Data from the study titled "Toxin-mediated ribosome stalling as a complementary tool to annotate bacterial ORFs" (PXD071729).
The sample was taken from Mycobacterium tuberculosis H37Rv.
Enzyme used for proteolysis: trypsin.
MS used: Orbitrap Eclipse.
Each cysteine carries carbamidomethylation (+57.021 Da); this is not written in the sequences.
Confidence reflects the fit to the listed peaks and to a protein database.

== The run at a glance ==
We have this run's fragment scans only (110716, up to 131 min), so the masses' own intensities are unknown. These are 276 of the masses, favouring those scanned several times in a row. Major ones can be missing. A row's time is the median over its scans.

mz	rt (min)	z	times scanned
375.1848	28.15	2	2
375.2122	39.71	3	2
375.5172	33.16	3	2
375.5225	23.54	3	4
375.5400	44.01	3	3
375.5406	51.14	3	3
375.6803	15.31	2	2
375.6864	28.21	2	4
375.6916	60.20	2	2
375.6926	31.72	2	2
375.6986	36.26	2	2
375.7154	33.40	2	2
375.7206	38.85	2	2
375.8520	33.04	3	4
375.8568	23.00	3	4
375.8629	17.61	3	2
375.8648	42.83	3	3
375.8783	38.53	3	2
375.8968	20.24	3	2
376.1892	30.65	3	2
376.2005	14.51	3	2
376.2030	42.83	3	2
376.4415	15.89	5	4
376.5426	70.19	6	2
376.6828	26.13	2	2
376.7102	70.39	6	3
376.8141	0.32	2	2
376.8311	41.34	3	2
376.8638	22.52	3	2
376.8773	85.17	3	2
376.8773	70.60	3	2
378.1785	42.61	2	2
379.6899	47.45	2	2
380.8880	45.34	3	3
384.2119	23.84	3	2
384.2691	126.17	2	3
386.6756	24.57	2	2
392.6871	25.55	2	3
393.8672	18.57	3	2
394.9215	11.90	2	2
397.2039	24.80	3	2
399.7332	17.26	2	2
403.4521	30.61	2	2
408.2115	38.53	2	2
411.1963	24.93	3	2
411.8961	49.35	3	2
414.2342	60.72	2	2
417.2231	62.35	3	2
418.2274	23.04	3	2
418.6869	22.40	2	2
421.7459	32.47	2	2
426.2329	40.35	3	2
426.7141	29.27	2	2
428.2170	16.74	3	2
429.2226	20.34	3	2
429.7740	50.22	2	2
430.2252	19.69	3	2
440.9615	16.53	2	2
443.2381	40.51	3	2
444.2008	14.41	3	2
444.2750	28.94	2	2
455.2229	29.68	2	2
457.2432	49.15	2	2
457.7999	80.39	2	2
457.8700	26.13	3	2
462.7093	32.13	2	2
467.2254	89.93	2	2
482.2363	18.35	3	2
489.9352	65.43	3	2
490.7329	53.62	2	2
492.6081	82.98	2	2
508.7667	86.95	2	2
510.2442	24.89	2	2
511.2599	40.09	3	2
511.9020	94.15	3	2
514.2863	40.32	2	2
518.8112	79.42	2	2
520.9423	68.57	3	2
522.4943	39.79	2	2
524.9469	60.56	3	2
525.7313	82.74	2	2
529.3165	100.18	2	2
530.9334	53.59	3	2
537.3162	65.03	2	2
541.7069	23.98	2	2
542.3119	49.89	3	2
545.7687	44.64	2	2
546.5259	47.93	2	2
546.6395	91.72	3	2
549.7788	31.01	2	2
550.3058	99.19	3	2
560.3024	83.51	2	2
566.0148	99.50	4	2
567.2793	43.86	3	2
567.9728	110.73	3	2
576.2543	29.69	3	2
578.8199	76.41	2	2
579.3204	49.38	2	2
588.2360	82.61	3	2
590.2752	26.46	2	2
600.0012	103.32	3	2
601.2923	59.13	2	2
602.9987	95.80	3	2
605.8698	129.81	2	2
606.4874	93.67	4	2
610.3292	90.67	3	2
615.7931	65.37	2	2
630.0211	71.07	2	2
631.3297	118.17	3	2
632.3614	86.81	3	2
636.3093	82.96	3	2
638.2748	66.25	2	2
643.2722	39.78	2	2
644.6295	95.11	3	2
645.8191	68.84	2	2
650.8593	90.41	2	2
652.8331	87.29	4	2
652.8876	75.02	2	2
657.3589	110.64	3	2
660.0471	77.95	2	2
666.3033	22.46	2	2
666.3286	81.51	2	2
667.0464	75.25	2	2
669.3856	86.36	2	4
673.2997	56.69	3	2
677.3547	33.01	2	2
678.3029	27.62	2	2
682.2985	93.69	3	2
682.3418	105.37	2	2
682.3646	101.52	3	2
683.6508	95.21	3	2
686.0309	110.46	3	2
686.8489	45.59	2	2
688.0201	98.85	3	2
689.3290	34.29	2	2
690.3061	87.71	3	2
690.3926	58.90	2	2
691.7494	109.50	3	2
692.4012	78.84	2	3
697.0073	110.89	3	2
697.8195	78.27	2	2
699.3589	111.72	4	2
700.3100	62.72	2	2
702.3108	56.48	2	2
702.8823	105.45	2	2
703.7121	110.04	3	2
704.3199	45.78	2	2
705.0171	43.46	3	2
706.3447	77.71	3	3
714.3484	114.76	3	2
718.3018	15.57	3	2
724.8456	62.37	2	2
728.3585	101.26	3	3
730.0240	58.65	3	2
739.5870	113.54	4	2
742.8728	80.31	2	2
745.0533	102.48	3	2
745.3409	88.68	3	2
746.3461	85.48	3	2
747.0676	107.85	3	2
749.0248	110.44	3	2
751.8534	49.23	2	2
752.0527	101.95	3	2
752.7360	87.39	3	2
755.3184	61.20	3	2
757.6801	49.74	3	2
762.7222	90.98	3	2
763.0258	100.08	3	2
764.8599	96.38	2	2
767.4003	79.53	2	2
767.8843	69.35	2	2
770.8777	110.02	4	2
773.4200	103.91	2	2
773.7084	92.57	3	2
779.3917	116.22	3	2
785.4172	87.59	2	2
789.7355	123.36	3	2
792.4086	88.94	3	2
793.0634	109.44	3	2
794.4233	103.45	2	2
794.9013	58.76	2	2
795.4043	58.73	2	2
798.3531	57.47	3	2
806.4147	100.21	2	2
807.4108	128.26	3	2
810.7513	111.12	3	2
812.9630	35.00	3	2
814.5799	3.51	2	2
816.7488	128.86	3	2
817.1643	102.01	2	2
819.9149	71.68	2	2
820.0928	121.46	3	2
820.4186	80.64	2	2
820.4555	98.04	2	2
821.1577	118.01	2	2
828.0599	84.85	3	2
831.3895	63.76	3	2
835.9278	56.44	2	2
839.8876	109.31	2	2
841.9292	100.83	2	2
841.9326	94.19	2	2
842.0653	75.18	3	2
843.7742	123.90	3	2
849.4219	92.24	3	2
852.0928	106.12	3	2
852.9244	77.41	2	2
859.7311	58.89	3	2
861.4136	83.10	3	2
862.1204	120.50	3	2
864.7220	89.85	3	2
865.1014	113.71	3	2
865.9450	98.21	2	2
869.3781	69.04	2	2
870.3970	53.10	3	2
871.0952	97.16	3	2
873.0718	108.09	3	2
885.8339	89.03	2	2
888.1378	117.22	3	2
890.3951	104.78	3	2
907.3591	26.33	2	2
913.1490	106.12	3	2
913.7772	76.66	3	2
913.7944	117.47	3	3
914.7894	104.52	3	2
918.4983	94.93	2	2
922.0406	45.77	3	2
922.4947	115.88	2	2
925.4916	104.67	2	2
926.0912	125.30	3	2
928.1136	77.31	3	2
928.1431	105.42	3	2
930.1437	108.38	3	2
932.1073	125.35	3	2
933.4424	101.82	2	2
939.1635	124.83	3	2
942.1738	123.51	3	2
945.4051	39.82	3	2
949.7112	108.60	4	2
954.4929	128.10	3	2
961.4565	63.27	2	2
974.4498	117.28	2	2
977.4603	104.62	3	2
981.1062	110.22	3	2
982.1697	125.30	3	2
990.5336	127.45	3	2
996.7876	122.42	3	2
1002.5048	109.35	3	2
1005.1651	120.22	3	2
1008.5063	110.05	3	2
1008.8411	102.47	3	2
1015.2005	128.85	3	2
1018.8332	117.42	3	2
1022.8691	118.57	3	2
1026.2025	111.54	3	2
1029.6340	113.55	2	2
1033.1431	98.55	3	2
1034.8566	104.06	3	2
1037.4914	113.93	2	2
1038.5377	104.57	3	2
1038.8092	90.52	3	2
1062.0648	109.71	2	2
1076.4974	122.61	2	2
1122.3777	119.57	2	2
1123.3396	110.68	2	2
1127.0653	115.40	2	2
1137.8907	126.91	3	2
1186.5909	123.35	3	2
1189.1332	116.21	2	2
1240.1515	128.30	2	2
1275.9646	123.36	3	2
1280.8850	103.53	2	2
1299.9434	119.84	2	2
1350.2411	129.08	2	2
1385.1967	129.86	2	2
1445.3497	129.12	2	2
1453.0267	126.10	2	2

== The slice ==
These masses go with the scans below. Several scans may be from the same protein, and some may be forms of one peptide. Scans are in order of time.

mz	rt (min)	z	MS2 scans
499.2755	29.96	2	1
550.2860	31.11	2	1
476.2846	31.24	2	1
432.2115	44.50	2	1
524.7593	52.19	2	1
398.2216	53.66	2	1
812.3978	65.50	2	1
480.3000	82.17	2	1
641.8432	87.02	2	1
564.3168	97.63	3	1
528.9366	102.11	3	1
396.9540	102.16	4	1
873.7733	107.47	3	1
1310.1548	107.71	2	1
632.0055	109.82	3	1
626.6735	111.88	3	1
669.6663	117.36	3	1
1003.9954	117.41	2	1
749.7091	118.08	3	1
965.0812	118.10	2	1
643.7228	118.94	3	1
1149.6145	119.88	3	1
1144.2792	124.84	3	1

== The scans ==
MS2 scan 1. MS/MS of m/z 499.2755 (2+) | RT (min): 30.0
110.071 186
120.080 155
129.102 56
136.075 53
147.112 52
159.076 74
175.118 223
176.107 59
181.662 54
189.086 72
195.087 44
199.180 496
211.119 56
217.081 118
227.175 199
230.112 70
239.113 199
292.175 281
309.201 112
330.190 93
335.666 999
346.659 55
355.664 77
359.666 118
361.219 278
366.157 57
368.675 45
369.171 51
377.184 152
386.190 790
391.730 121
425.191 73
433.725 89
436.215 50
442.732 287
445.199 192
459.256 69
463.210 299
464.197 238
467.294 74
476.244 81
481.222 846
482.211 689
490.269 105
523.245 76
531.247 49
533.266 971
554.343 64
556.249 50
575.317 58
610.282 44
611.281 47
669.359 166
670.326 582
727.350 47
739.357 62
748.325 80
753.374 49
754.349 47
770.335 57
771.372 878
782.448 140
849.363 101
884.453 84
Assignment: LLTHGDSVR (0.99)
Protein: Conserved protein (Rv1637c, O06154)
Marked peaks:
| m/z | ion |
|---|---|
| 335.666 | y6++ |
| 533.266 | y5 |
| 771.372 | y7 |
| 386.190 | y7++ |
| 670.326 | y6 |
| 199.180 | a2 |
| 442.732 | y8++ |
| 361.219 | y3 |
| 175.118 | y1 |
| 227.175 | b2 |
| 239.113 | int. TH |
| 110.071 | imm(H) |
| 377.184 | y7-H2O++ |
| 490.269 | p-H2O++ |
| 433.725 | y8-H2O++ |
| 884.453 | y8 |
| 476.244 | y4 |
| 230.112 | y4-NH3++ |
| 211.119 | int. TH-CO |
| 754.349 | y7-NH3 |
| 195.087 | int. HG |

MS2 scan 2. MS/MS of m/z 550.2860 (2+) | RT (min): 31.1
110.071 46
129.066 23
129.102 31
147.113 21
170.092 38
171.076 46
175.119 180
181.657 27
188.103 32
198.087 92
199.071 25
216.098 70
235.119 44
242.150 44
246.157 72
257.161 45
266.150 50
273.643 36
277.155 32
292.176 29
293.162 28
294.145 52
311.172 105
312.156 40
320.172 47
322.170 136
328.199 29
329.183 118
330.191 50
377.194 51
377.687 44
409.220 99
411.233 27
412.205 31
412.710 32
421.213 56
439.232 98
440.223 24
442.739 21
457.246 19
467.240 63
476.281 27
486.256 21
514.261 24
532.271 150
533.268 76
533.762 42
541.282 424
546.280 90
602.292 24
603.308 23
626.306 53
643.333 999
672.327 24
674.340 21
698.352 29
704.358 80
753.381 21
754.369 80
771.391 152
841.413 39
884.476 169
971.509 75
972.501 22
Assignment: QSLQPHYAR (0.99)
Protein: Cyclopropane mycolic acid synthase MmaA2 (mmaA2, Q79FX6)
Marked peaks:
| m/z | ion |
|---|---|
| 643.333 | y5 |
| 541.282 | p-H2O++ |
| 175.119 | y1 |
| 884.476 | y7 |
| 771.391 | y6 |
| 322.170 | y5++ |
| 329.183 | b3 |
| 311.172 | b3-H2O |
| 409.220 | y3 |
| 439.232 | b4-H2O |
| 198.087 | b2-H2O |
| 546.280 | y4 |
| 754.369 | y6-NH3 |
| 971.509 | y8 |
| 246.157 | y2 |
| 216.098 | b2 |
| 626.306 | y5-NH3 |
| 110.071 | imm(H) |
| 377.687 | y6-NH3++ |
| 235.119 | int. PH |
| 242.150 | int. LQ |
| 312.156 | b3-NH3 |
| 273.643 | y4++ |
| 188.103 | a2 |
| 199.071 | b2-NH3 |
| 442.739 | y7++ |
| 486.256 | y8++ |
| 457.246 | b4 |

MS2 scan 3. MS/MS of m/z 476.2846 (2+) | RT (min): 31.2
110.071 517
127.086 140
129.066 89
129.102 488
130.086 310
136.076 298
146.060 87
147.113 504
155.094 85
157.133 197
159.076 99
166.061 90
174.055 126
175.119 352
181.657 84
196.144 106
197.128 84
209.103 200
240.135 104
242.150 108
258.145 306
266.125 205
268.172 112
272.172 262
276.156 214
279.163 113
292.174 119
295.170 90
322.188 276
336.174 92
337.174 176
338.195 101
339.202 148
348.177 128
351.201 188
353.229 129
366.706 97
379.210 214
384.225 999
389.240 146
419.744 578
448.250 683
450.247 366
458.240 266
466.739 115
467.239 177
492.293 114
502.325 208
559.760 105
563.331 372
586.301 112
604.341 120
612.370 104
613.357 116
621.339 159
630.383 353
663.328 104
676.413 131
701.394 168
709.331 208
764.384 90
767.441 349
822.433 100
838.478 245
Assignment: IAHQIIEK (0.99)
Protein: Bifunctional protein PyrR (pyrR, P9WHK3)
Marked peaks:
| m/z | ion |
|---|---|
| 384.225 | y6++ |
| 419.744 | y7++ |
| 110.071 | imm(H) |
| 147.113 | y1 |
| 129.102 | y1-H2O |
| 563.331 | b5 |
| 450.247 | b4 |
| 630.383 | y5 |
| 767.441 | y6 |
| 130.086 | y1-NH3 |
| 258.145 | y2-H2O |
| 322.188 | b3 |
| 838.478 | y7 |
| 276.156 | y2 |
| 379.210 | int. HQI |
| 502.325 | y4 |
| 266.125 | int. HQ |
| 209.103 | int. AH |
| 157.133 | a2 |
| 389.240 | y3 |
| 676.413 | b6 |
| 613.357 | y5-NH3 |
| 492.293 | int. HQII |
| 242.150 | int. QI |
| 612.370 | y5-H2O |

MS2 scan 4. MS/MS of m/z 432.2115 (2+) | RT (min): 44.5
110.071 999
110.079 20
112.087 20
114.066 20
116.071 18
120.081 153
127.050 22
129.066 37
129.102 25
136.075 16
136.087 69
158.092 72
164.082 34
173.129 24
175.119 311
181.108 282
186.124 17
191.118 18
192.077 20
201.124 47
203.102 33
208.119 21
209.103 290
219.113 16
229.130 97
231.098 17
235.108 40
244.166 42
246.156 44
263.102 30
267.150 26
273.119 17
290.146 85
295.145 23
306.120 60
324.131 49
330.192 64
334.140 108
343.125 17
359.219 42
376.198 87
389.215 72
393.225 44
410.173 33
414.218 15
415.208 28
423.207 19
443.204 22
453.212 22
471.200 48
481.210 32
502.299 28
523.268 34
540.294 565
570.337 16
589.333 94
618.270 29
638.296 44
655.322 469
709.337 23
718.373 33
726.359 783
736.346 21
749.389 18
Assignment: HADFFAR (0.99)
Protein: Cyclopropane mycolic acid synthase MmaA2 (mmaA2, Q79FX6)
Marked peaks:
| m/z | ion |
|---|---|
| 110.071 | imm(H) |
| 726.359 | y6 |
| 540.294 | y4 |
| 655.322 | y5 |
| 175.119 | y1 |
| 209.103 | b2 |
| 181.108 | a2 |
| 120.081 | imm(F) |
| 334.140 | int. ADF |
| 229.130 | y2-NH3 |
| 376.198 | y3-NH3 |
| 158.092 | y1-NH3 |
| 306.120 | b3-H2O |
| 324.131 | b3 |
| 471.200 | b4 |
| 246.156 | y2 |
| 393.225 | y3 |
| 638.296 | y5-NH3 |
| 235.108 | int. DF-CO |
| 523.268 | y4-NH3 |
| 410.173 | int. DFF |
| 481.210 | int. ADFF |
| 263.102 | int. DF |
| 618.270 | b5 |
| 267.150 | int. FF-CO |
| 295.145 | int. FF |
| 709.337 | y6-NH3 |
| 443.204 | a4 |
| 112.087 | imm(R-NH3) |
| 423.207 | p-H2O++ |
| 191.118 | int. FA-CO |
| 219.113 | int. FA |

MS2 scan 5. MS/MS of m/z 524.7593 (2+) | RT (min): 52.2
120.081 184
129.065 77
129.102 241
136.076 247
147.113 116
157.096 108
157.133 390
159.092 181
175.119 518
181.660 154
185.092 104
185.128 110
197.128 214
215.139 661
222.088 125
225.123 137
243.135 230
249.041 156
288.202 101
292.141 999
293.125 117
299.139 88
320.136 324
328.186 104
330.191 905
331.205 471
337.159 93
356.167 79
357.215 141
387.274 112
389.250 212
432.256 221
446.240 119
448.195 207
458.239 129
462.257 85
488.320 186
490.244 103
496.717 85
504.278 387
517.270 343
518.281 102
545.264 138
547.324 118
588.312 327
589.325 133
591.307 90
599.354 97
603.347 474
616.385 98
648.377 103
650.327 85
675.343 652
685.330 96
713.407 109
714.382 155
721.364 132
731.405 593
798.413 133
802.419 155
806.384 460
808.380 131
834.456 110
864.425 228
Assignment: ELMSAADVGR (0.99)
Protein: Bifunctional protein PyrR (pyrR, P9WHK3)
Marked peaks:
| m/z | ion |
|---|---|
| 215.139 | a2 |
| 675.343 | y7 |
| 175.119 | y1 |
| 331.205 | y3 |
| 806.384 | y8 |
| 517.270 | y5 |
| 588.312 | y6 |
| 243.135 | b2 |
| 225.123 | b2-H2O |
| 446.240 | y4 |
| 356.167 | b3-H2O |

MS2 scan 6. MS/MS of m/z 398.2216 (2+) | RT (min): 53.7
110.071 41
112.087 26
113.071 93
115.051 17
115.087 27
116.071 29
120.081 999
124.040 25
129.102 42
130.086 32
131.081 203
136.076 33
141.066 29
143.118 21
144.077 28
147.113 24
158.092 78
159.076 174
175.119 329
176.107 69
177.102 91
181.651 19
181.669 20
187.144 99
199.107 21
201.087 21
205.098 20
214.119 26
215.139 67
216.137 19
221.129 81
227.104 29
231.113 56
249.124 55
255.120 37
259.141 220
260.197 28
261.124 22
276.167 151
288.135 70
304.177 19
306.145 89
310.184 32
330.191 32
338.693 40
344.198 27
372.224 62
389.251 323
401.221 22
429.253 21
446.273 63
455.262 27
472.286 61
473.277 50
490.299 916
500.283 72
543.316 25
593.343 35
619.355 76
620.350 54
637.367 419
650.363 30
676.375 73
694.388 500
Assignment: TGFTLTR (0.99)
Protein: Cyclopropane mycolic acid synthase MmaA2 (mmaA2, Q79FX6)
Marked peaks:
| m/z | ion |
|---|---|
| 120.081 | imm(F) |
| 490.299 | y4 |
| 694.388 | y6 |
| 637.367 | y5 |
| 175.119 | y1 |
| 389.251 | y3 |
| 259.141 | y2-NH3 |
| 131.081 | a2 |
| 159.076 | b2 |
| 276.167 | y2 |
| 187.144 | int. TL-CO |
| 177.102 | int. GF-CO |
| 306.145 | b3 |
| 221.129 | int. FT-CO |
| 158.092 | y1-NH3 |
| 619.355 | y5-H2O |
| 676.375 | y6-H2O |
| 288.135 | b3-H2O |
| 215.139 | int. TL |
| 372.224 | y3-NH3 |
| 472.286 | y4-H2O |
| 231.113 | int. FT-H2O |
| 249.124 | int. FT |
| 473.277 | y4-NH3 |
| 338.693 | y6-H2O++ |
| 310.184 | y5-H2O++ |
| 141.066 | b2-H2O |
| 112.087 | imm(R-NH3) |
| 205.098 | int. GF |

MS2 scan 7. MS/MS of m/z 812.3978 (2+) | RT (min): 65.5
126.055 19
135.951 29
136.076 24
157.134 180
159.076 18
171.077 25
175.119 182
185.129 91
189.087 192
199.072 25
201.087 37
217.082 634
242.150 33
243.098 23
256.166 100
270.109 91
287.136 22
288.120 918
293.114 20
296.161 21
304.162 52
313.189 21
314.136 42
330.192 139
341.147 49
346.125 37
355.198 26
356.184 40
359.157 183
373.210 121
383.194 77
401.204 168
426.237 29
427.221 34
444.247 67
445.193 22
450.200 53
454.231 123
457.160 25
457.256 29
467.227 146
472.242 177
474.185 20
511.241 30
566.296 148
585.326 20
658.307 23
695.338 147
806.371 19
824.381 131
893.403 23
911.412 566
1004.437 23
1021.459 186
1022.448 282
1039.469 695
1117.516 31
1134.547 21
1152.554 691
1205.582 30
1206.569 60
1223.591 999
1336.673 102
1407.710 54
Assignment: SEAIAIQSEEVYER (0.99)
Protein: Cyclopropane mycolic acid synthase MmaA2 (mmaA2, Q79FX6)
Marked peaks:
| m/z | ion |
|---|---|
| 1223.591 | y10 |
| 288.120 | b3 |
| 1039.469 | y8 |
| 1152.554 | y9 |
| 217.082 | b2 |
| 911.412 | y7 |
| 1022.448 | y8-NH3 |
| 189.087 | a2 |
| 1021.459 | y8-H2O |
| 175.119 | y1 |
| 157.134 | int. AI-CO |
| 472.242 | b5 |
| 401.204 | b4 |
| 566.296 | y4 |
| 695.338 | y5 |
| 467.227 | y3 |
| 824.381 | y6 |
| 454.231 | b5-H2O |
| 373.210 | a4 |
| 1336.673 | y11 |
| 256.166 | int. AIA |
| 185.129 | int. AI |
| 270.109 | b3-H2O |
| 383.194 | b4-H2O |
| 444.247 | a5 |
| 1206.569 | y10-NH3 |
| 1407.710 | y12 |
| 450.200 | y3-NH3 |
| 304.162 | y2 |
| 201.087 | int. EA |
| 346.125 | int. SEE |
| 242.150 | int. IQ |
| 1205.582 | y10-H2O |
| 199.072 | b2-H2O |
| 136.076 | imm(Y) |
| 893.403 | y7-H2O |
| 445.193 | int. SEEV |
| 287.136 | y2-NH3 |
| 313.189 | int. AIQ |
| 1134.547 | y9-H2O |
| 474.185 | int. QSEE |
| 585.326 | b6 |
| 293.114 | int. YE |
| 806.371 | y6-H2O |

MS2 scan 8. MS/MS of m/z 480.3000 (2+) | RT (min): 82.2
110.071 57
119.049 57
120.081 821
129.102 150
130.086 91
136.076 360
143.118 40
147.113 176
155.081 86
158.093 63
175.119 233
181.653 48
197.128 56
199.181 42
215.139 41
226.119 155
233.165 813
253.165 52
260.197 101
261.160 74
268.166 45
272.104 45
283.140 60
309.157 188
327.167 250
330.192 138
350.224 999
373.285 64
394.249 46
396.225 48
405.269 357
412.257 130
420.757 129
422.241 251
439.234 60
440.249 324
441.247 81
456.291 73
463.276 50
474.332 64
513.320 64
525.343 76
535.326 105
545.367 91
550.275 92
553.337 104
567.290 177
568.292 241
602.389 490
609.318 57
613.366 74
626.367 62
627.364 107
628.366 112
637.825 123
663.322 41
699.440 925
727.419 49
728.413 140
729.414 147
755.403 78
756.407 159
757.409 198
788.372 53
Assignment: FLPGATILK (0.99)
Protein: Conserved protein (Rv1637c, O06154)
Marked peaks:
| m/z | ion |
|---|---|
| 350.224 | y7++ |
| 699.440 | y7 |
| 120.081 | imm(F) |
| 233.165 | a2 |
| 602.389 | y6 |
| 440.249 | int. PGATI |
| 327.167 | int. PGAT |
| 147.113 | y1 |
| 226.119 | int. PGA |
| 129.102 | y1-H2O |
| 553.337 | int. PGATIL |
| 260.197 | y2 |
| 130.086 | y1-NH3 |
| 545.367 | y5 |
| 155.081 | int. PG |
| 261.160 | b2 |
| 373.285 | y3 |
| 474.332 | y4 |
| 197.128 | int. TI-H2O |
| 268.166 | int. LPG |
| 215.139 | int. TI |

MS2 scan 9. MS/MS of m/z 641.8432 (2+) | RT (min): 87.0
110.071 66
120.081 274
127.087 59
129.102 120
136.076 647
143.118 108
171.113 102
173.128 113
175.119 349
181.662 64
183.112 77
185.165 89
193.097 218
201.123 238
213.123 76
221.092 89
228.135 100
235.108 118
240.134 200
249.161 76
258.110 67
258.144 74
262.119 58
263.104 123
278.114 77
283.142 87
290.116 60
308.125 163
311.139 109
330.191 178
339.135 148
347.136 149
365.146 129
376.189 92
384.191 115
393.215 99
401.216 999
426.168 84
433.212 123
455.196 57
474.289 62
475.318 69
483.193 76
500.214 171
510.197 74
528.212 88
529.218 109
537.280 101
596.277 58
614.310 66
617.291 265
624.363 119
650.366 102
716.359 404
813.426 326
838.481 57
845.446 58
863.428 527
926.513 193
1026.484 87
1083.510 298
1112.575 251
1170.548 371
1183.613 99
Assignment: VAGEIYLNTFR (0.99)
Protein: UDP-glucose 4-epimerase (galE1, P9WN67)
Marked peaks:
| m/z | ion |
|---|---|
| 136.076 | imm(Y) |
| 175.119 | y1 |
| 813.426 | y6 |
| 120.081 | imm(F) |
| 1112.575 | y9 |
| 926.513 | y7 |
| 143.118 | a2 |
| 650.366 | y5 |
| 171.113 | b2 |
| 537.280 | y4 |
| 228.135 | b3 |
| 1183.613 | y10 |
| 258.110 | int. AGE |

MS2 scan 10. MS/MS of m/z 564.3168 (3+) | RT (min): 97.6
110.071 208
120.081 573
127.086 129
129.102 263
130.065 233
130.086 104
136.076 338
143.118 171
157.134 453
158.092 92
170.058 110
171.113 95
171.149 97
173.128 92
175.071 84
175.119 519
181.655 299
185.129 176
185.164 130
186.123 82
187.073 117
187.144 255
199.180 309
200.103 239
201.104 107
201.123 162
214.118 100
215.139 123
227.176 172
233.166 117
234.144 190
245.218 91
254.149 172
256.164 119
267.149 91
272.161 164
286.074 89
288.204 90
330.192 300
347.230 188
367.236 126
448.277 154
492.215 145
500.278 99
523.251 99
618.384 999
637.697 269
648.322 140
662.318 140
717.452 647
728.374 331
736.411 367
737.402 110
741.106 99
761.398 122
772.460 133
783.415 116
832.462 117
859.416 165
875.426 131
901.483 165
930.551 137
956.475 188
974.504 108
Assignment: AIAQYDVNVVGLTLSK (0.99)
Protein: Cyclopropane mycolic acid synthase MmaA2 (mmaA2, Q79FX6)
Marked peaks:
| m/z | ion |
|---|---|
| 618.384 | y6 |
| 717.452 | y7 |
| 157.134 | a2 |
| 136.076 | imm(Y) |
| 129.102 | y1-H2O |
| 234.144 | y2 |
| 956.475 | b9-H2O |
| 347.230 | y3 |
| 185.129 | b2 |
| 254.149 | int. GLT-H2O |
| 272.161 | int. GLT |
| 448.277 | y4 |
| 662.318 | b6 |
| 930.551 | y9 |
| 875.426 | b8 |
| 761.398 | b7 |
| 256.164 | b3 |
| 974.504 | b9 |
| 130.086 | y1-NH3 |

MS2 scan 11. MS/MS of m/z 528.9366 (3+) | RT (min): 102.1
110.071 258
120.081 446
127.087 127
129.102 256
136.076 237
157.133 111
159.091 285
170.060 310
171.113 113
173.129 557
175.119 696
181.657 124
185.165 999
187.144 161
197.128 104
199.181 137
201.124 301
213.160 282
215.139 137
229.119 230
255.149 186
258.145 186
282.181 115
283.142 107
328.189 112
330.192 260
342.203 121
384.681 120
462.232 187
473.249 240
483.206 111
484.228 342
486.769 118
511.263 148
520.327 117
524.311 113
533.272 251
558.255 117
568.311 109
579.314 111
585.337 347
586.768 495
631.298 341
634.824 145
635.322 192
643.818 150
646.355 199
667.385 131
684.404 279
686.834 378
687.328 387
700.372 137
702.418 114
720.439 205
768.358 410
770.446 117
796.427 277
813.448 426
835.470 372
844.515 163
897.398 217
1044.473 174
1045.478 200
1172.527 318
Assignment: IVSIGAFEHFGHDR (0.99)
Protein: Cyclopropane mycolic acid synthase MmaA2 (mmaA2, Q79FX6)
Marked peaks:
| m/z | ion |
|---|---|
| 185.165 | a2 |
| 175.119 | y1 |
| 586.768 | y10++ |
| 120.081 | imm(F) |
| 768.358 | y6 |
| 686.834 | y12++ |
| 484.228 | y4 |
| 631.298 | y5 |
| 1172.527 | y10 |
| 213.160 | b2 |
| 110.071 | imm(H) |
| 897.398 | y7 |
| 1045.478 | y8 isotope |
| 258.145 | int. SIG |
| 1044.473 | y8 |
| 384.681 | y6++ |
| 558.255 | y9++ |
| 282.181 | b3-H2O |

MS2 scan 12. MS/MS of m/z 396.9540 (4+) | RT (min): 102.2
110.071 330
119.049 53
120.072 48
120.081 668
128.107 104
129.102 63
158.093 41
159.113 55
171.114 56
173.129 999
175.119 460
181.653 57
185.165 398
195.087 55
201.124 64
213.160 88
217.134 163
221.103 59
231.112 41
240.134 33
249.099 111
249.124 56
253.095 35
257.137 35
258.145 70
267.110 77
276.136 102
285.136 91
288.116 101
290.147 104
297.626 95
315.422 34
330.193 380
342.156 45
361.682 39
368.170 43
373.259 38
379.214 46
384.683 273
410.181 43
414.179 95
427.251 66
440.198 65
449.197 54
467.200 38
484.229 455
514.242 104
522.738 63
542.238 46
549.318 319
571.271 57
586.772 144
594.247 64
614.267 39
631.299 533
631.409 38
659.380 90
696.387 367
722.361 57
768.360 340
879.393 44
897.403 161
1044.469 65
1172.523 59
Same neutral mass as scan 11, in a different charge state and at about the same time. Shared peaks include scan 11's y4, y5, y6, y6++, y7, y8, y10 and y10++.
Assignment: IVSIGAFEHFGHDR (0.99)
Protein: Cyclopropane mycolic acid synthase MmaA2 (mmaA2, Q79FX6)
Marked peaks:
| m/z | ion |
|---|---|
| 173.129 | int. SI-CO |
| 120.081 | imm(F) |
| 631.299 | y5 |
| 175.119 | y1 |
| 484.229 | y4 |
| 185.165 | a2 |
| 768.360 | y6 |
| 110.071 | imm(H) |
| 384.683 | y6++ |
| 897.403 | y7 |
| 586.772 | y10++ |
| 249.099 | int. EH-H2O |
| 290.147 | y2 |
| 276.136 | int. GAF |
| 414.179 | int. FEH |
| 285.136 | int. HF |
| 213.160 | b2 |
| 267.110 | int. EH |
| 258.145 | int. SIG |
| 440.198 | y7-H2O++ |
| 1044.469 | y8 |
| 201.124 | int. SI |
| 522.738 | y8++ |
| 1172.523 | y10 |
| 171.114 | int. IG |
| 195.087 | int. GH |
| 449.197 | y7++ |
| 342.156 | int. HFG |
| 879.393 | y7-H2O |
| 410.181 | y3-NH3 |
| 158.093 | y1-NH3 |
| 614.267 | y5-NH3 |
| 467.200 | y4-NH3 |
| 253.095 | int. HD |
| 240.134 | int. SIG-H2O |

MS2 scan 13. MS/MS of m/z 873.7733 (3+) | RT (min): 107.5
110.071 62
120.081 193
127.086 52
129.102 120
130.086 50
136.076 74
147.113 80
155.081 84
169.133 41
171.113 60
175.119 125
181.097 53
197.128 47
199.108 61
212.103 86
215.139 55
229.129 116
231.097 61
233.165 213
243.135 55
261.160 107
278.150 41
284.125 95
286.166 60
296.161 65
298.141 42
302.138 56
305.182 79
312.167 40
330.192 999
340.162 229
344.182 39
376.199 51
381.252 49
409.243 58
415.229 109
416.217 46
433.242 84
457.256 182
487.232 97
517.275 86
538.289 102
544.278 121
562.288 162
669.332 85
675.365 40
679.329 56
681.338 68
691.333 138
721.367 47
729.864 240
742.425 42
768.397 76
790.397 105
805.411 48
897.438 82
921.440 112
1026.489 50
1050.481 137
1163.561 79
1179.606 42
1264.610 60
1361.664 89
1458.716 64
Assignment: FIATEIFPGGQPPTIEMVEEQSAK (0.99)
Protein: Cyclopropane mycolic acid synthase MmaA2 (mmaA2, Q79FX6)
Marked peaks:
| m/z | ion |
|---|---|
| 729.864 | y13++ |
| 340.162 | int. PGGQ |
| 233.165 | a2 |
| 120.081 | imm(F) |
| 562.288 | b5 |
| 691.333 | y6 |
| 1050.481 | y9 |
| 544.278 | b5-H2O |
| 129.102 | y1-H2O |
| 921.440 | y8 |
| 415.229 | b4-H2O |
| 261.160 | b2 |
| 790.397 | y7 |
| 538.289 | int. PPTIE |
| 1361.664 | y12 |
| 212.103 | int. PGG |
| 669.332 | int. PPTIEM |
| 433.242 | b4 |
| 147.113 | y1 |
| 1163.561 | y10 |
| 305.182 | y3 |
| 681.338 | y12++ |
| 296.161 | int. PPT |
| 1458.716 | y13 |
| 1264.610 | y11 |
| 409.243 | int. PPTI |
| 130.086 | y1-NH3 |
| 416.217 | y4-NH3 |
| 278.150 | int. PPT-H2O |
| 675.365 | b6 |
| 344.182 | int. TEI |

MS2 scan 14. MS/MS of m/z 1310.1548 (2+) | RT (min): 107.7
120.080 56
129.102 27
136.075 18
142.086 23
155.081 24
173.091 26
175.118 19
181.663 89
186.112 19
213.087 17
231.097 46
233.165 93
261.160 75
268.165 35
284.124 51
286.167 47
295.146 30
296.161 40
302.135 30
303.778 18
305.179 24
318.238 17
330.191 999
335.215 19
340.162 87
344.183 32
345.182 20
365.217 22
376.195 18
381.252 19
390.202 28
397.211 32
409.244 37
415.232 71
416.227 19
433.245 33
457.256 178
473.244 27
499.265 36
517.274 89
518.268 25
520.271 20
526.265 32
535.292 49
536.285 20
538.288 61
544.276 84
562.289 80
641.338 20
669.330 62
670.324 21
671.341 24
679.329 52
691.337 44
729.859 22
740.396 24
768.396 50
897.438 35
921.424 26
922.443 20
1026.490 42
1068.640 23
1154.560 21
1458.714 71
The same neutral mass as scan 13, at another charge and at about the same time. Recurring here: scan 13's b2, b4, b5, y3, y8, y13 and y13++.
Assignment: FIATEIFPGGQPPTIEMVEEQSAK (0.90)
Protein: Cyclopropane mycolic acid synthase MmaA2 (mmaA2, Q79FX6)
Marked peaks:
| m/z | ion |
|---|---|
| 233.165 | a2 |
| 544.276 | b5-H2O |
| 562.289 | b5 |
| 261.160 | b2 |
| 415.232 | b4-H2O |
| 1458.714 | y13 |
| 120.080 | imm(F) |
| 433.245 | b4 |
| 129.102 | y1-H2O |
| 921.424 | y8 |
| 305.179 | y3 |
| 729.859 | y13++ |

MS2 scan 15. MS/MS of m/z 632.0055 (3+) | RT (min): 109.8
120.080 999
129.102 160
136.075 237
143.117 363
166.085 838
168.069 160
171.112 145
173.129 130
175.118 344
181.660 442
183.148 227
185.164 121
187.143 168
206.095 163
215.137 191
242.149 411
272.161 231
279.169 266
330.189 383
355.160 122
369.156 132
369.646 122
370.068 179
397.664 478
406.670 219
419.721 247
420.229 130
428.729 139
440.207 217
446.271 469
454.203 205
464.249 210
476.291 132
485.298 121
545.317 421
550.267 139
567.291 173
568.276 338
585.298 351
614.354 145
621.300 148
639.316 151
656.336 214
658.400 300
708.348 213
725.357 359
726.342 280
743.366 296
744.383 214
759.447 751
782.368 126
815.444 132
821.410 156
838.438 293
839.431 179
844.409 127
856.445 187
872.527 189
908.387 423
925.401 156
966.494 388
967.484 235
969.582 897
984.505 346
Assignment: QQM[Oxidation]VDHGLPLTLWLAR (0.90)
Protein: Cyclopropane mycolic acid synthase MmaA2 (mmaA2, Q79FX6)
Marked peaks:
| m/z | ion |
|---|---|
| 969.582 | y8 |
| 759.447 | y6 |
| 397.664 | b7-H2O++ |
| 908.387 | b8-NH3 |
| 545.317 | y4 |
| 175.118 | y1 |
| 568.276 | b10++ |
| 658.400 | y5 |
| 406.670 | b7++ |
| 454.203 | b8-H2O++ |
| 872.527 | y7 |
| 369.156 | b6-H2O++ |
| 476.291 | y8-H2O++ |
| 369.646 | b6-NH3++ |
| 485.298 | y8++ |

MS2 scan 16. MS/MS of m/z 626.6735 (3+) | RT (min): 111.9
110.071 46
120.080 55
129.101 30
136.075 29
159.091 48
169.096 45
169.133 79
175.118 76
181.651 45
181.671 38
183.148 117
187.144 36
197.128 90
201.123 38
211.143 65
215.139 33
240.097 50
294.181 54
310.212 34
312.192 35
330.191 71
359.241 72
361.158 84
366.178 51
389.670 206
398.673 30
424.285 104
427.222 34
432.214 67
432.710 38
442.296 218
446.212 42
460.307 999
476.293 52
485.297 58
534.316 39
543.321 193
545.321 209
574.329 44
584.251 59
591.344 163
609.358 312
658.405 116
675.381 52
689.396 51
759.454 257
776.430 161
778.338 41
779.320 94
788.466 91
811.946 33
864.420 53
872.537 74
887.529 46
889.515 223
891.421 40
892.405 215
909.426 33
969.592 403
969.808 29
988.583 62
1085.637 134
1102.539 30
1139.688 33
Compared with scan 15, the neutral mass is about 16.00 Da lighter. Recurring here: scan 15's y1, y4, y5, y6, y7, y8 and y8++. Moved by the same mass, divided by the ion's charge: scan 15's b7++ to 398.673.
Assignment: QQMVDHGLPLTLWLAR (0.99)
Protein: Cyclopropane mycolic acid synthase MmaA2 (mmaA2, Q79FX6)
Marked peaks:
| m/z | ion |
|---|---|
| 969.592 | y8 |
| 759.454 | y6 |
| 892.405 | b8-NH3 |
| 545.321 | y4 |
| 389.670 | b7-H2O++ |
| 658.405 | y5 |
| 779.320 | b7-NH3 |
| 361.158 | b6-H2O++ |
| 175.118 | y1 |
| 872.537 | y7 |
| 359.241 | y3 |
| 584.251 | b5-H2O |
| 485.297 | y8++ |
| 294.181 | int. PLT-H2O |
| 476.293 | y8-H2O++ |
| 240.097 | b2-NH3 |
| 159.091 | imm(W) |
| 110.071 | imm(H) |
| 446.212 | b8-H2O++ |
| 778.338 | b7-H2O |
| 891.421 | b8-H2O |
| 312.192 | int. PLT |
| 909.426 | b8 |
| 1139.688 | y10 |
| 398.673 | b7++ |
| 1102.539 | b10-NH3 |

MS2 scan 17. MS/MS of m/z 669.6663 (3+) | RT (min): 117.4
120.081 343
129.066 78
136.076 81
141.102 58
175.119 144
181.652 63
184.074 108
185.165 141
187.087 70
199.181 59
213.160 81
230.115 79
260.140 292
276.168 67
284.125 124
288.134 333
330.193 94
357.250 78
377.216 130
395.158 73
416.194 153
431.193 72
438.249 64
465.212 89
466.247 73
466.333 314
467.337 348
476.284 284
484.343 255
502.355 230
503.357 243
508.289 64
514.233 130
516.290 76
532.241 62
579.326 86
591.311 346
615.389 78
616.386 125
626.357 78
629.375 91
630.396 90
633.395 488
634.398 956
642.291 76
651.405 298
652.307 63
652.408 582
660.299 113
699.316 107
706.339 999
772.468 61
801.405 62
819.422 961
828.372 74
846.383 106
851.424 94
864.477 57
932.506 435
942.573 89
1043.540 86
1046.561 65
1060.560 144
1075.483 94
Assignment: TWQPADFTQLLDDVTTR (0.99)
Protein: Conserved protein (Rv1637c, O06154)
Marked peaks:
| m/z | ion |
|---|---|
| 706.339 | y6 |
| 819.422 | y7 |
| 932.506 | y8 |
| 591.311 | y5 |
| 120.081 | imm(F) |
| 288.134 | b2 |
| 260.140 | a2 |
| 476.284 | y4 |
| 416.194 | b3 |
| 175.119 | y1 |
| 1060.560 | y9 |
| 377.216 | y3 |
| 284.125 | int. PAD |
| 660.299 | int. PADFTQ |
| 699.316 | b6 |
| 846.383 | b7 |
| 1075.483 | b9 |
| 851.424 | y15-H2O++ |
| 1043.540 | y9-NH3 |
| 230.115 | int. TQ |
| 828.372 | b7-H2O |
| 431.193 | int. PADF |
| 276.168 | y2 |
| 801.405 | y7-H2O |
| 532.241 | int. PADFT |

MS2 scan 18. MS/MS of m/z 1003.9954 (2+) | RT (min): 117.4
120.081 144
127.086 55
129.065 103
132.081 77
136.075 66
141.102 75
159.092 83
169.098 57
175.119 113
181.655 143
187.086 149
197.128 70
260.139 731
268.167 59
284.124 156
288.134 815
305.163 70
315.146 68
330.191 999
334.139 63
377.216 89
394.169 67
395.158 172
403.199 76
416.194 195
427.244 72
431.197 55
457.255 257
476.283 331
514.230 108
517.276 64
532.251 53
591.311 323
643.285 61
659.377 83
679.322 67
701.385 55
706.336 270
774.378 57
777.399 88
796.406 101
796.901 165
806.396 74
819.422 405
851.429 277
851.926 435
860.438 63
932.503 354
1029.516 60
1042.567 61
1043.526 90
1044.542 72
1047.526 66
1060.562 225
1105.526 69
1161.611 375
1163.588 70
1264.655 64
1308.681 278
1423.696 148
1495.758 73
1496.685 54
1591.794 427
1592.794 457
The same neutral mass as scan 17, at another charge and at about the same time. The peaks in common include that scan's y1, y3, y4, y5, y6, y7, y8 and y9.
Assignment: TWQPADFTQLLDDVTTR (0.99)
Protein: Conserved protein (Rv1637c, O06154)
Marked peaks:
| m/z | ion |
|---|---|
| 288.134 | b2 |
| 260.139 | a2 |
| 1592.794 | y14 isotope |
| 851.926 | y15-NH3++ |
| 1591.794 | y14 |
| 819.422 | y7 |
| 1161.611 | y10 |
| 932.503 | y8 |
| 476.283 | y4 |
| 591.311 | y5 |
| 1308.681 | y11 |
| 851.429 | y15-H2O++ |
| 706.336 | y6 |
| 1060.562 | y9 |
| 416.194 | b3 |
| 796.901 | y14++ isotope |
| 284.124 | int. PAD |
| 1423.696 | y12 |
| 120.081 | imm(F) |
| 175.119 | y1 |
| 796.406 | y14++ |
| 377.216 | y3 |
| 159.092 | imm(W) |
| 141.102 | int. PA-CO |
| 315.146 | int. WQ |
| 334.139 | int. ADF |
| 860.438 | y15++ |
| 169.098 | int. PA |

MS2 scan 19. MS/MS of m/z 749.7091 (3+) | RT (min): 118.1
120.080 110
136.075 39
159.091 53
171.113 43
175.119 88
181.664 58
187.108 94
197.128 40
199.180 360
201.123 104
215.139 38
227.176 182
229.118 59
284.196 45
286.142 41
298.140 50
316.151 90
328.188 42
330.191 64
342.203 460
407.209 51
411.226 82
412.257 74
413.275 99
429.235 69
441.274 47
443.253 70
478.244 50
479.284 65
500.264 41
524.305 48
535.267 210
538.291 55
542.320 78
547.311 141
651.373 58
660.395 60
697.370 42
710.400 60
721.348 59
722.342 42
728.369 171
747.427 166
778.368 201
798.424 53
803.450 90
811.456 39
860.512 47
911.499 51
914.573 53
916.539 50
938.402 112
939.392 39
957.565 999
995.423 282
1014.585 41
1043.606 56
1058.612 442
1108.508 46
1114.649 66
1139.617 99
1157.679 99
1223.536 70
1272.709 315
Assignment: LGLQPGMTLLDIGCGWGATMR (0.99)
Protein: Cyclopropane mycolic acid synthase MmaA2 (mmaA2, Q79FX6)
Marked peaks:
| m/z | ion |
|---|---|
| 342.203 | int. LLD |
| 995.423 | y9 |
| 535.267 | y5 |
| 778.368 | y7 |
| 938.402 | y8 |
| 1139.617 | b11 |
| 175.119 | y1 |
| 412.257 | b4 |
| 1223.536 | y11 |
| 443.253 | int. TLLD |
| 721.348 | y6 |
| 159.091 | imm(W) |
| 798.424 | b8 |
| 911.499 | b9 |
| 407.209 | y3 |
| 478.244 | y4 |
| 1108.508 | y10 |
| 284.196 | b3 |
| 171.113 | b2 |
| 697.370 | b7 |
| 286.142 | int. DIG |

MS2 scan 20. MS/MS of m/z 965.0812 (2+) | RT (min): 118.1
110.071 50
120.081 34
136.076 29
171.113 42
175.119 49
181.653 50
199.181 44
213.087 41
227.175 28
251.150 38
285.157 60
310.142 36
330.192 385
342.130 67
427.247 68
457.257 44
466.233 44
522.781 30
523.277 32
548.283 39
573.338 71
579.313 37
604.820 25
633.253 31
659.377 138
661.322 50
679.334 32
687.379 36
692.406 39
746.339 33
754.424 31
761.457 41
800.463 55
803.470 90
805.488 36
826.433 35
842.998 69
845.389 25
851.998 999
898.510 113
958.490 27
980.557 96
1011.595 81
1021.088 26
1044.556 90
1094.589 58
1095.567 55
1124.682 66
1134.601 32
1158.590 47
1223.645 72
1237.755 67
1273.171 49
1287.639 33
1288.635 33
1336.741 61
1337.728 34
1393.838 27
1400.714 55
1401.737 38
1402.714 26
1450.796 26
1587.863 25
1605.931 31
Assignment: ILPPDGVLLLHTITGLTR (0.99)
Protein: Cyclopropane mycolic acid synthase MmaA2 (mmaA2, Q79FX6)
Marked peaks:
| m/z | ion |
|---|---|
| 851.998 | y16++ |
| 898.510 | y8 |
| 803.470 | y15++ |
| 1011.595 | y9 |
| 842.998 | y16-H2O++ |
| 1237.755 | y11 |
| 1124.682 | y10 |
| 110.071 | imm(H) |
| 175.119 | y1 |
| 466.233 | int. PPDGV |
| 199.181 | a2 |
| 761.457 | y7 |
| 213.087 | int. PD |
| 692.406 | b7 |
| 251.150 | int. LH |
| 579.313 | int. PPDGVL |
| 310.142 | int. PPD |
| 805.488 | b8 |
| 1605.931 | y15 |
| 227.175 | b2 |
| 1393.838 | y13 |
Likely also present: LGNPDEYGALVLHIIENPM[Oxidation]LNGEVIR (3+, m/z 964.84): b2 171.113, b3 285.157, y5 573.338, y6 687.379, y7 800.463, y9 1044.556, y10 1158.590, y11 1287.639, y12 1400.714

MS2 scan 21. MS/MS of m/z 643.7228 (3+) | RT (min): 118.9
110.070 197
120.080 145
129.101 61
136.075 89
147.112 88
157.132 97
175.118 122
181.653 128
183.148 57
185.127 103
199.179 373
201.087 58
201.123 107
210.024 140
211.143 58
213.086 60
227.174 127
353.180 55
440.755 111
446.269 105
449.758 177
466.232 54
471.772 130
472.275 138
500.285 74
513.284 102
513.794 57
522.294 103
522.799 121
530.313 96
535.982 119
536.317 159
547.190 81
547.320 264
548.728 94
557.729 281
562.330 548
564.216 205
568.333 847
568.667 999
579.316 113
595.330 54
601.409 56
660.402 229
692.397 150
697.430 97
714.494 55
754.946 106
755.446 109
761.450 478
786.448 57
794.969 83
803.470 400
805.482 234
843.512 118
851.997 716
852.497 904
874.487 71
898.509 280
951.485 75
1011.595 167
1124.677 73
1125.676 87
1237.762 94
The same neutral mass as scan 20, in a different charge state. Shared peaks include scan 20's y1, y7, y8, y9, y10, y11, y15++ and y16++.
Assignment: ILPPDGVLLLHTITGLTR (0.99)
Protein: Cyclopropane mycolic acid synthase MmaA2 (mmaA2, Q79FX6)
Marked peaks:
| m/z | ion |
|---|---|
| 568.667 | y16+++ isotope |
| 852.497 | y16++ isotope |
| 568.333 | y16+++ |
| 851.997 | y16++ |
| 761.450 | y7 |
| 803.470 | y15++ |
| 199.179 | a2 |
| 898.509 | y8 |
| 547.320 | y5 |
| 805.482 | b8 |
| 660.402 | y6 |
| 110.070 | imm(H) |
| 449.758 | y8++ |
| 1011.595 | y9 |
| 536.317 | y15+++ isotope |
| 692.397 | b7 |
| 227.174 | b2 |
| 175.118 | y1 |
| 535.982 | y15+++ |
| 579.316 | int. PPDGVL |
| 440.755 | y8-H2O++ |
| 755.446 | y14++ isotope |
| 754.946 | y14++ |
| 446.269 | y4 |
| 697.430 | y13++ |
| 1237.762 | y11 |
| 1125.676 | y10 isotope |
| 1124.677 | y10 |
| 213.086 | int. PD |
| 211.143 | int. LP |
| 183.148 | int. LP-CO |
| 466.232 | int. PPDGV |

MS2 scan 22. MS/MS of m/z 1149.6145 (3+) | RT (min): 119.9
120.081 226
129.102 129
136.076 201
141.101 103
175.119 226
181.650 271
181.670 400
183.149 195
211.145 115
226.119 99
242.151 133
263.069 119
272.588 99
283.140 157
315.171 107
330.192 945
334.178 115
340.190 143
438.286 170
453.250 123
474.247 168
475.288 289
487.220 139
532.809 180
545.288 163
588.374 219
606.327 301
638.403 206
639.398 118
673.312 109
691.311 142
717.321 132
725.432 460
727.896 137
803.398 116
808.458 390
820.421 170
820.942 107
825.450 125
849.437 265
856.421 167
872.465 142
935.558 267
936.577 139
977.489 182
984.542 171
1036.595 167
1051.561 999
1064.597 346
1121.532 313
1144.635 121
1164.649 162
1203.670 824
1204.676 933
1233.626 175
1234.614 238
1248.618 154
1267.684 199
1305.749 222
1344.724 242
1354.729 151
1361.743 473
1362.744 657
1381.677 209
Assignment: RPALTVSPIEM[Oxidation]LEADGYLLGTPANLGYISGALK (0.90)
Protein: Flavodoxin (Rv2771c, O33313)
Marked peaks:
| m/z | ion |
|---|---|
| 1204.676 | y12 isotope |
| 1203.670 | y12 |
| 1362.744 | y14 isotope |
| 1361.743 | y14 |
| 725.432 | b7 |
| 808.458 | y8 |
| 1064.597 | b10 |
| 606.327 | b11++ |
| 475.288 | y5 |
| 935.558 | b9 |
| 1344.724 | y14-NH3 |
| 588.374 | y6 |
| 638.403 | b6 |
| 136.076 | imm(Y) |
| 532.809 | b10++ |
| 820.421 | b15++ |
| 438.286 | b4 |
| 283.140 | int. PAN |
| 487.220 | int. PIEM[Oxidation] |
| 242.151 | int. GAL |
| 129.102 | y1-H2O |
| 334.178 | int. GYL |

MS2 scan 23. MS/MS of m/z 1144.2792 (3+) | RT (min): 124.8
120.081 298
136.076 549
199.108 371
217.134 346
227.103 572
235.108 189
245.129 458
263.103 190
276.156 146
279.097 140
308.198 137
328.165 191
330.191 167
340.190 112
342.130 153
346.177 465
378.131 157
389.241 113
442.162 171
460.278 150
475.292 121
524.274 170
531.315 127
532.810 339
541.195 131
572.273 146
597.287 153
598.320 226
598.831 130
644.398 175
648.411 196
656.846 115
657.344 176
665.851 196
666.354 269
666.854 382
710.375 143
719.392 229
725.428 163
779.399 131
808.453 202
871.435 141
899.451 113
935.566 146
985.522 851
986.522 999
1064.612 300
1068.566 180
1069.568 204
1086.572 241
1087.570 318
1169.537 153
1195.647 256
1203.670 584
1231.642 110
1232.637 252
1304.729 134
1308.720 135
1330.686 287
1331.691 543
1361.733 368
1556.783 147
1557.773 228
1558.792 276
Against scan 22, the neutral mass is about 16.01 Da lighter. Recurring here: that scan's b7, b9, b10, b10++, y5, y8, y12 and y14. Shifted by that mass, divided by the ion's charge: scan 22's b11++ to 598.320.
Assignment: RPALTVSPIEMLEADGYLLGTPANLGYISGALK (0.90)
Protein: Flavodoxin (Rv2771c, O33313)
Marked peaks:
| m/z | ion |
|---|---|
| 1203.670 | y12 |
| 136.076 | imm(Y) |
| 1331.691 | b26-H2O++ |
| 1361.733 | y14 |
| 532.810 | b10++ |
| 1064.612 | b10 |
| 1195.647 | b11 |
| 719.392 | b13++ |
| 598.320 | b11++ |
| 808.453 | y8 |
| 725.428 | b7 |
| 935.566 | b9 |
| 710.375 | b13-H2O++ |
| 1308.720 | b12 |
| 1304.729 | y13 |
| 475.292 | y5 |
Likely also present: LGIGPPITDGFYYDFDVPEPFTPEDLAALEK (3+, m/z 1142.89): y2 276.156, y3 389.241, y4 460.278, y5 531.315, y6 644.398, b7 648.411, y9 985.522, b11 1068.566, y10 1086.572, y12 1330.686, y14 1556.783

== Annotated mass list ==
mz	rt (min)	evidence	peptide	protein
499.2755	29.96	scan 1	LLTHGDSVR	Conserved protein (O06154)
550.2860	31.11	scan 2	QSLQPHYAR	mmaA2
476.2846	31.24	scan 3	IAHQIIEK	pyrR
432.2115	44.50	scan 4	HADFFAR	mmaA2
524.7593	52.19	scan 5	ELMSAADVGR	pyrR
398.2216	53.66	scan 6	TGFTLTR	mmaA2
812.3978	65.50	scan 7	SEAIAIQSEEVYER	mmaA2
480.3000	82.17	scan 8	FLPGATILK	Conserved protein (O06154)
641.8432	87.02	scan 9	VAGEIYLNTFR	galE1
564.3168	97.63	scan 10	AIAQYDVNVVGLTLSK	mmaA2
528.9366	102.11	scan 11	IVSIGAFEHFGHDR	mmaA2
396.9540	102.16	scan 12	IVSIGAFEHFGHDR	mmaA2
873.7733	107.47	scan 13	FIATEIFPGGQPPTIEMVEEQSAK	mmaA2
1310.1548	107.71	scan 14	FIATEIFPGGQPPTIEMVEEQSAK	mmaA2
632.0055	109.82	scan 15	QQM[Oxidation]VDHGLPLTLWLAR	mmaA2
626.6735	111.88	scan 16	QQMVDHGLPLTLWLAR	mmaA2
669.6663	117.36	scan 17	TWQPADFTQLLDDVTTR	Conserved protein (O06154)
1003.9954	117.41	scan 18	TWQPADFTQLLDDVTTR	Conserved protein (O06154)
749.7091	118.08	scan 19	LGLQPGMTLLDIGCGWGATMR	mmaA2
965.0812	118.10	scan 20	ILPPDGVLLLHTITGLTR	mmaA2
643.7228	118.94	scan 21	ILPPDGVLLLHTITGLTR	mmaA2
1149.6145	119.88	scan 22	RPALTVSPIEM[Oxidation]LEADGYLLGTPANLGYISGALK	Flavodoxin (O33313)
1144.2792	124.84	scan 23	RPALTVSPIEMLEADGYLLGTPANLGYISGALK	Flavodoxin (O33313)

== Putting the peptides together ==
- Scans 1, 8, 17 and 18: 3 peptides of Conserved protein (Rv1637c, O06154). These scans cover residues 60-68, 156-164 and 212-228 of its 264 residues.
- Scans 2, 4, 6, 7, 10, 11, 12, 13, 14, 15, 16, 19, 20 and 21: 10 peptides of Cyclopropane mycolic acid synthase MmaA2 (mmaA2, Q79FX6). These scans cover residues 60-80, 82-97, 133-153, 157-190, 194-224, 226-234 and 248-261 of its 287 residues.
- Scans 3 and 5: 2 peptides of Bifunctional protein PyrR (pyrR, P9WHK3). These scans cover residues 15-24 and 29-36 of its 193 residues.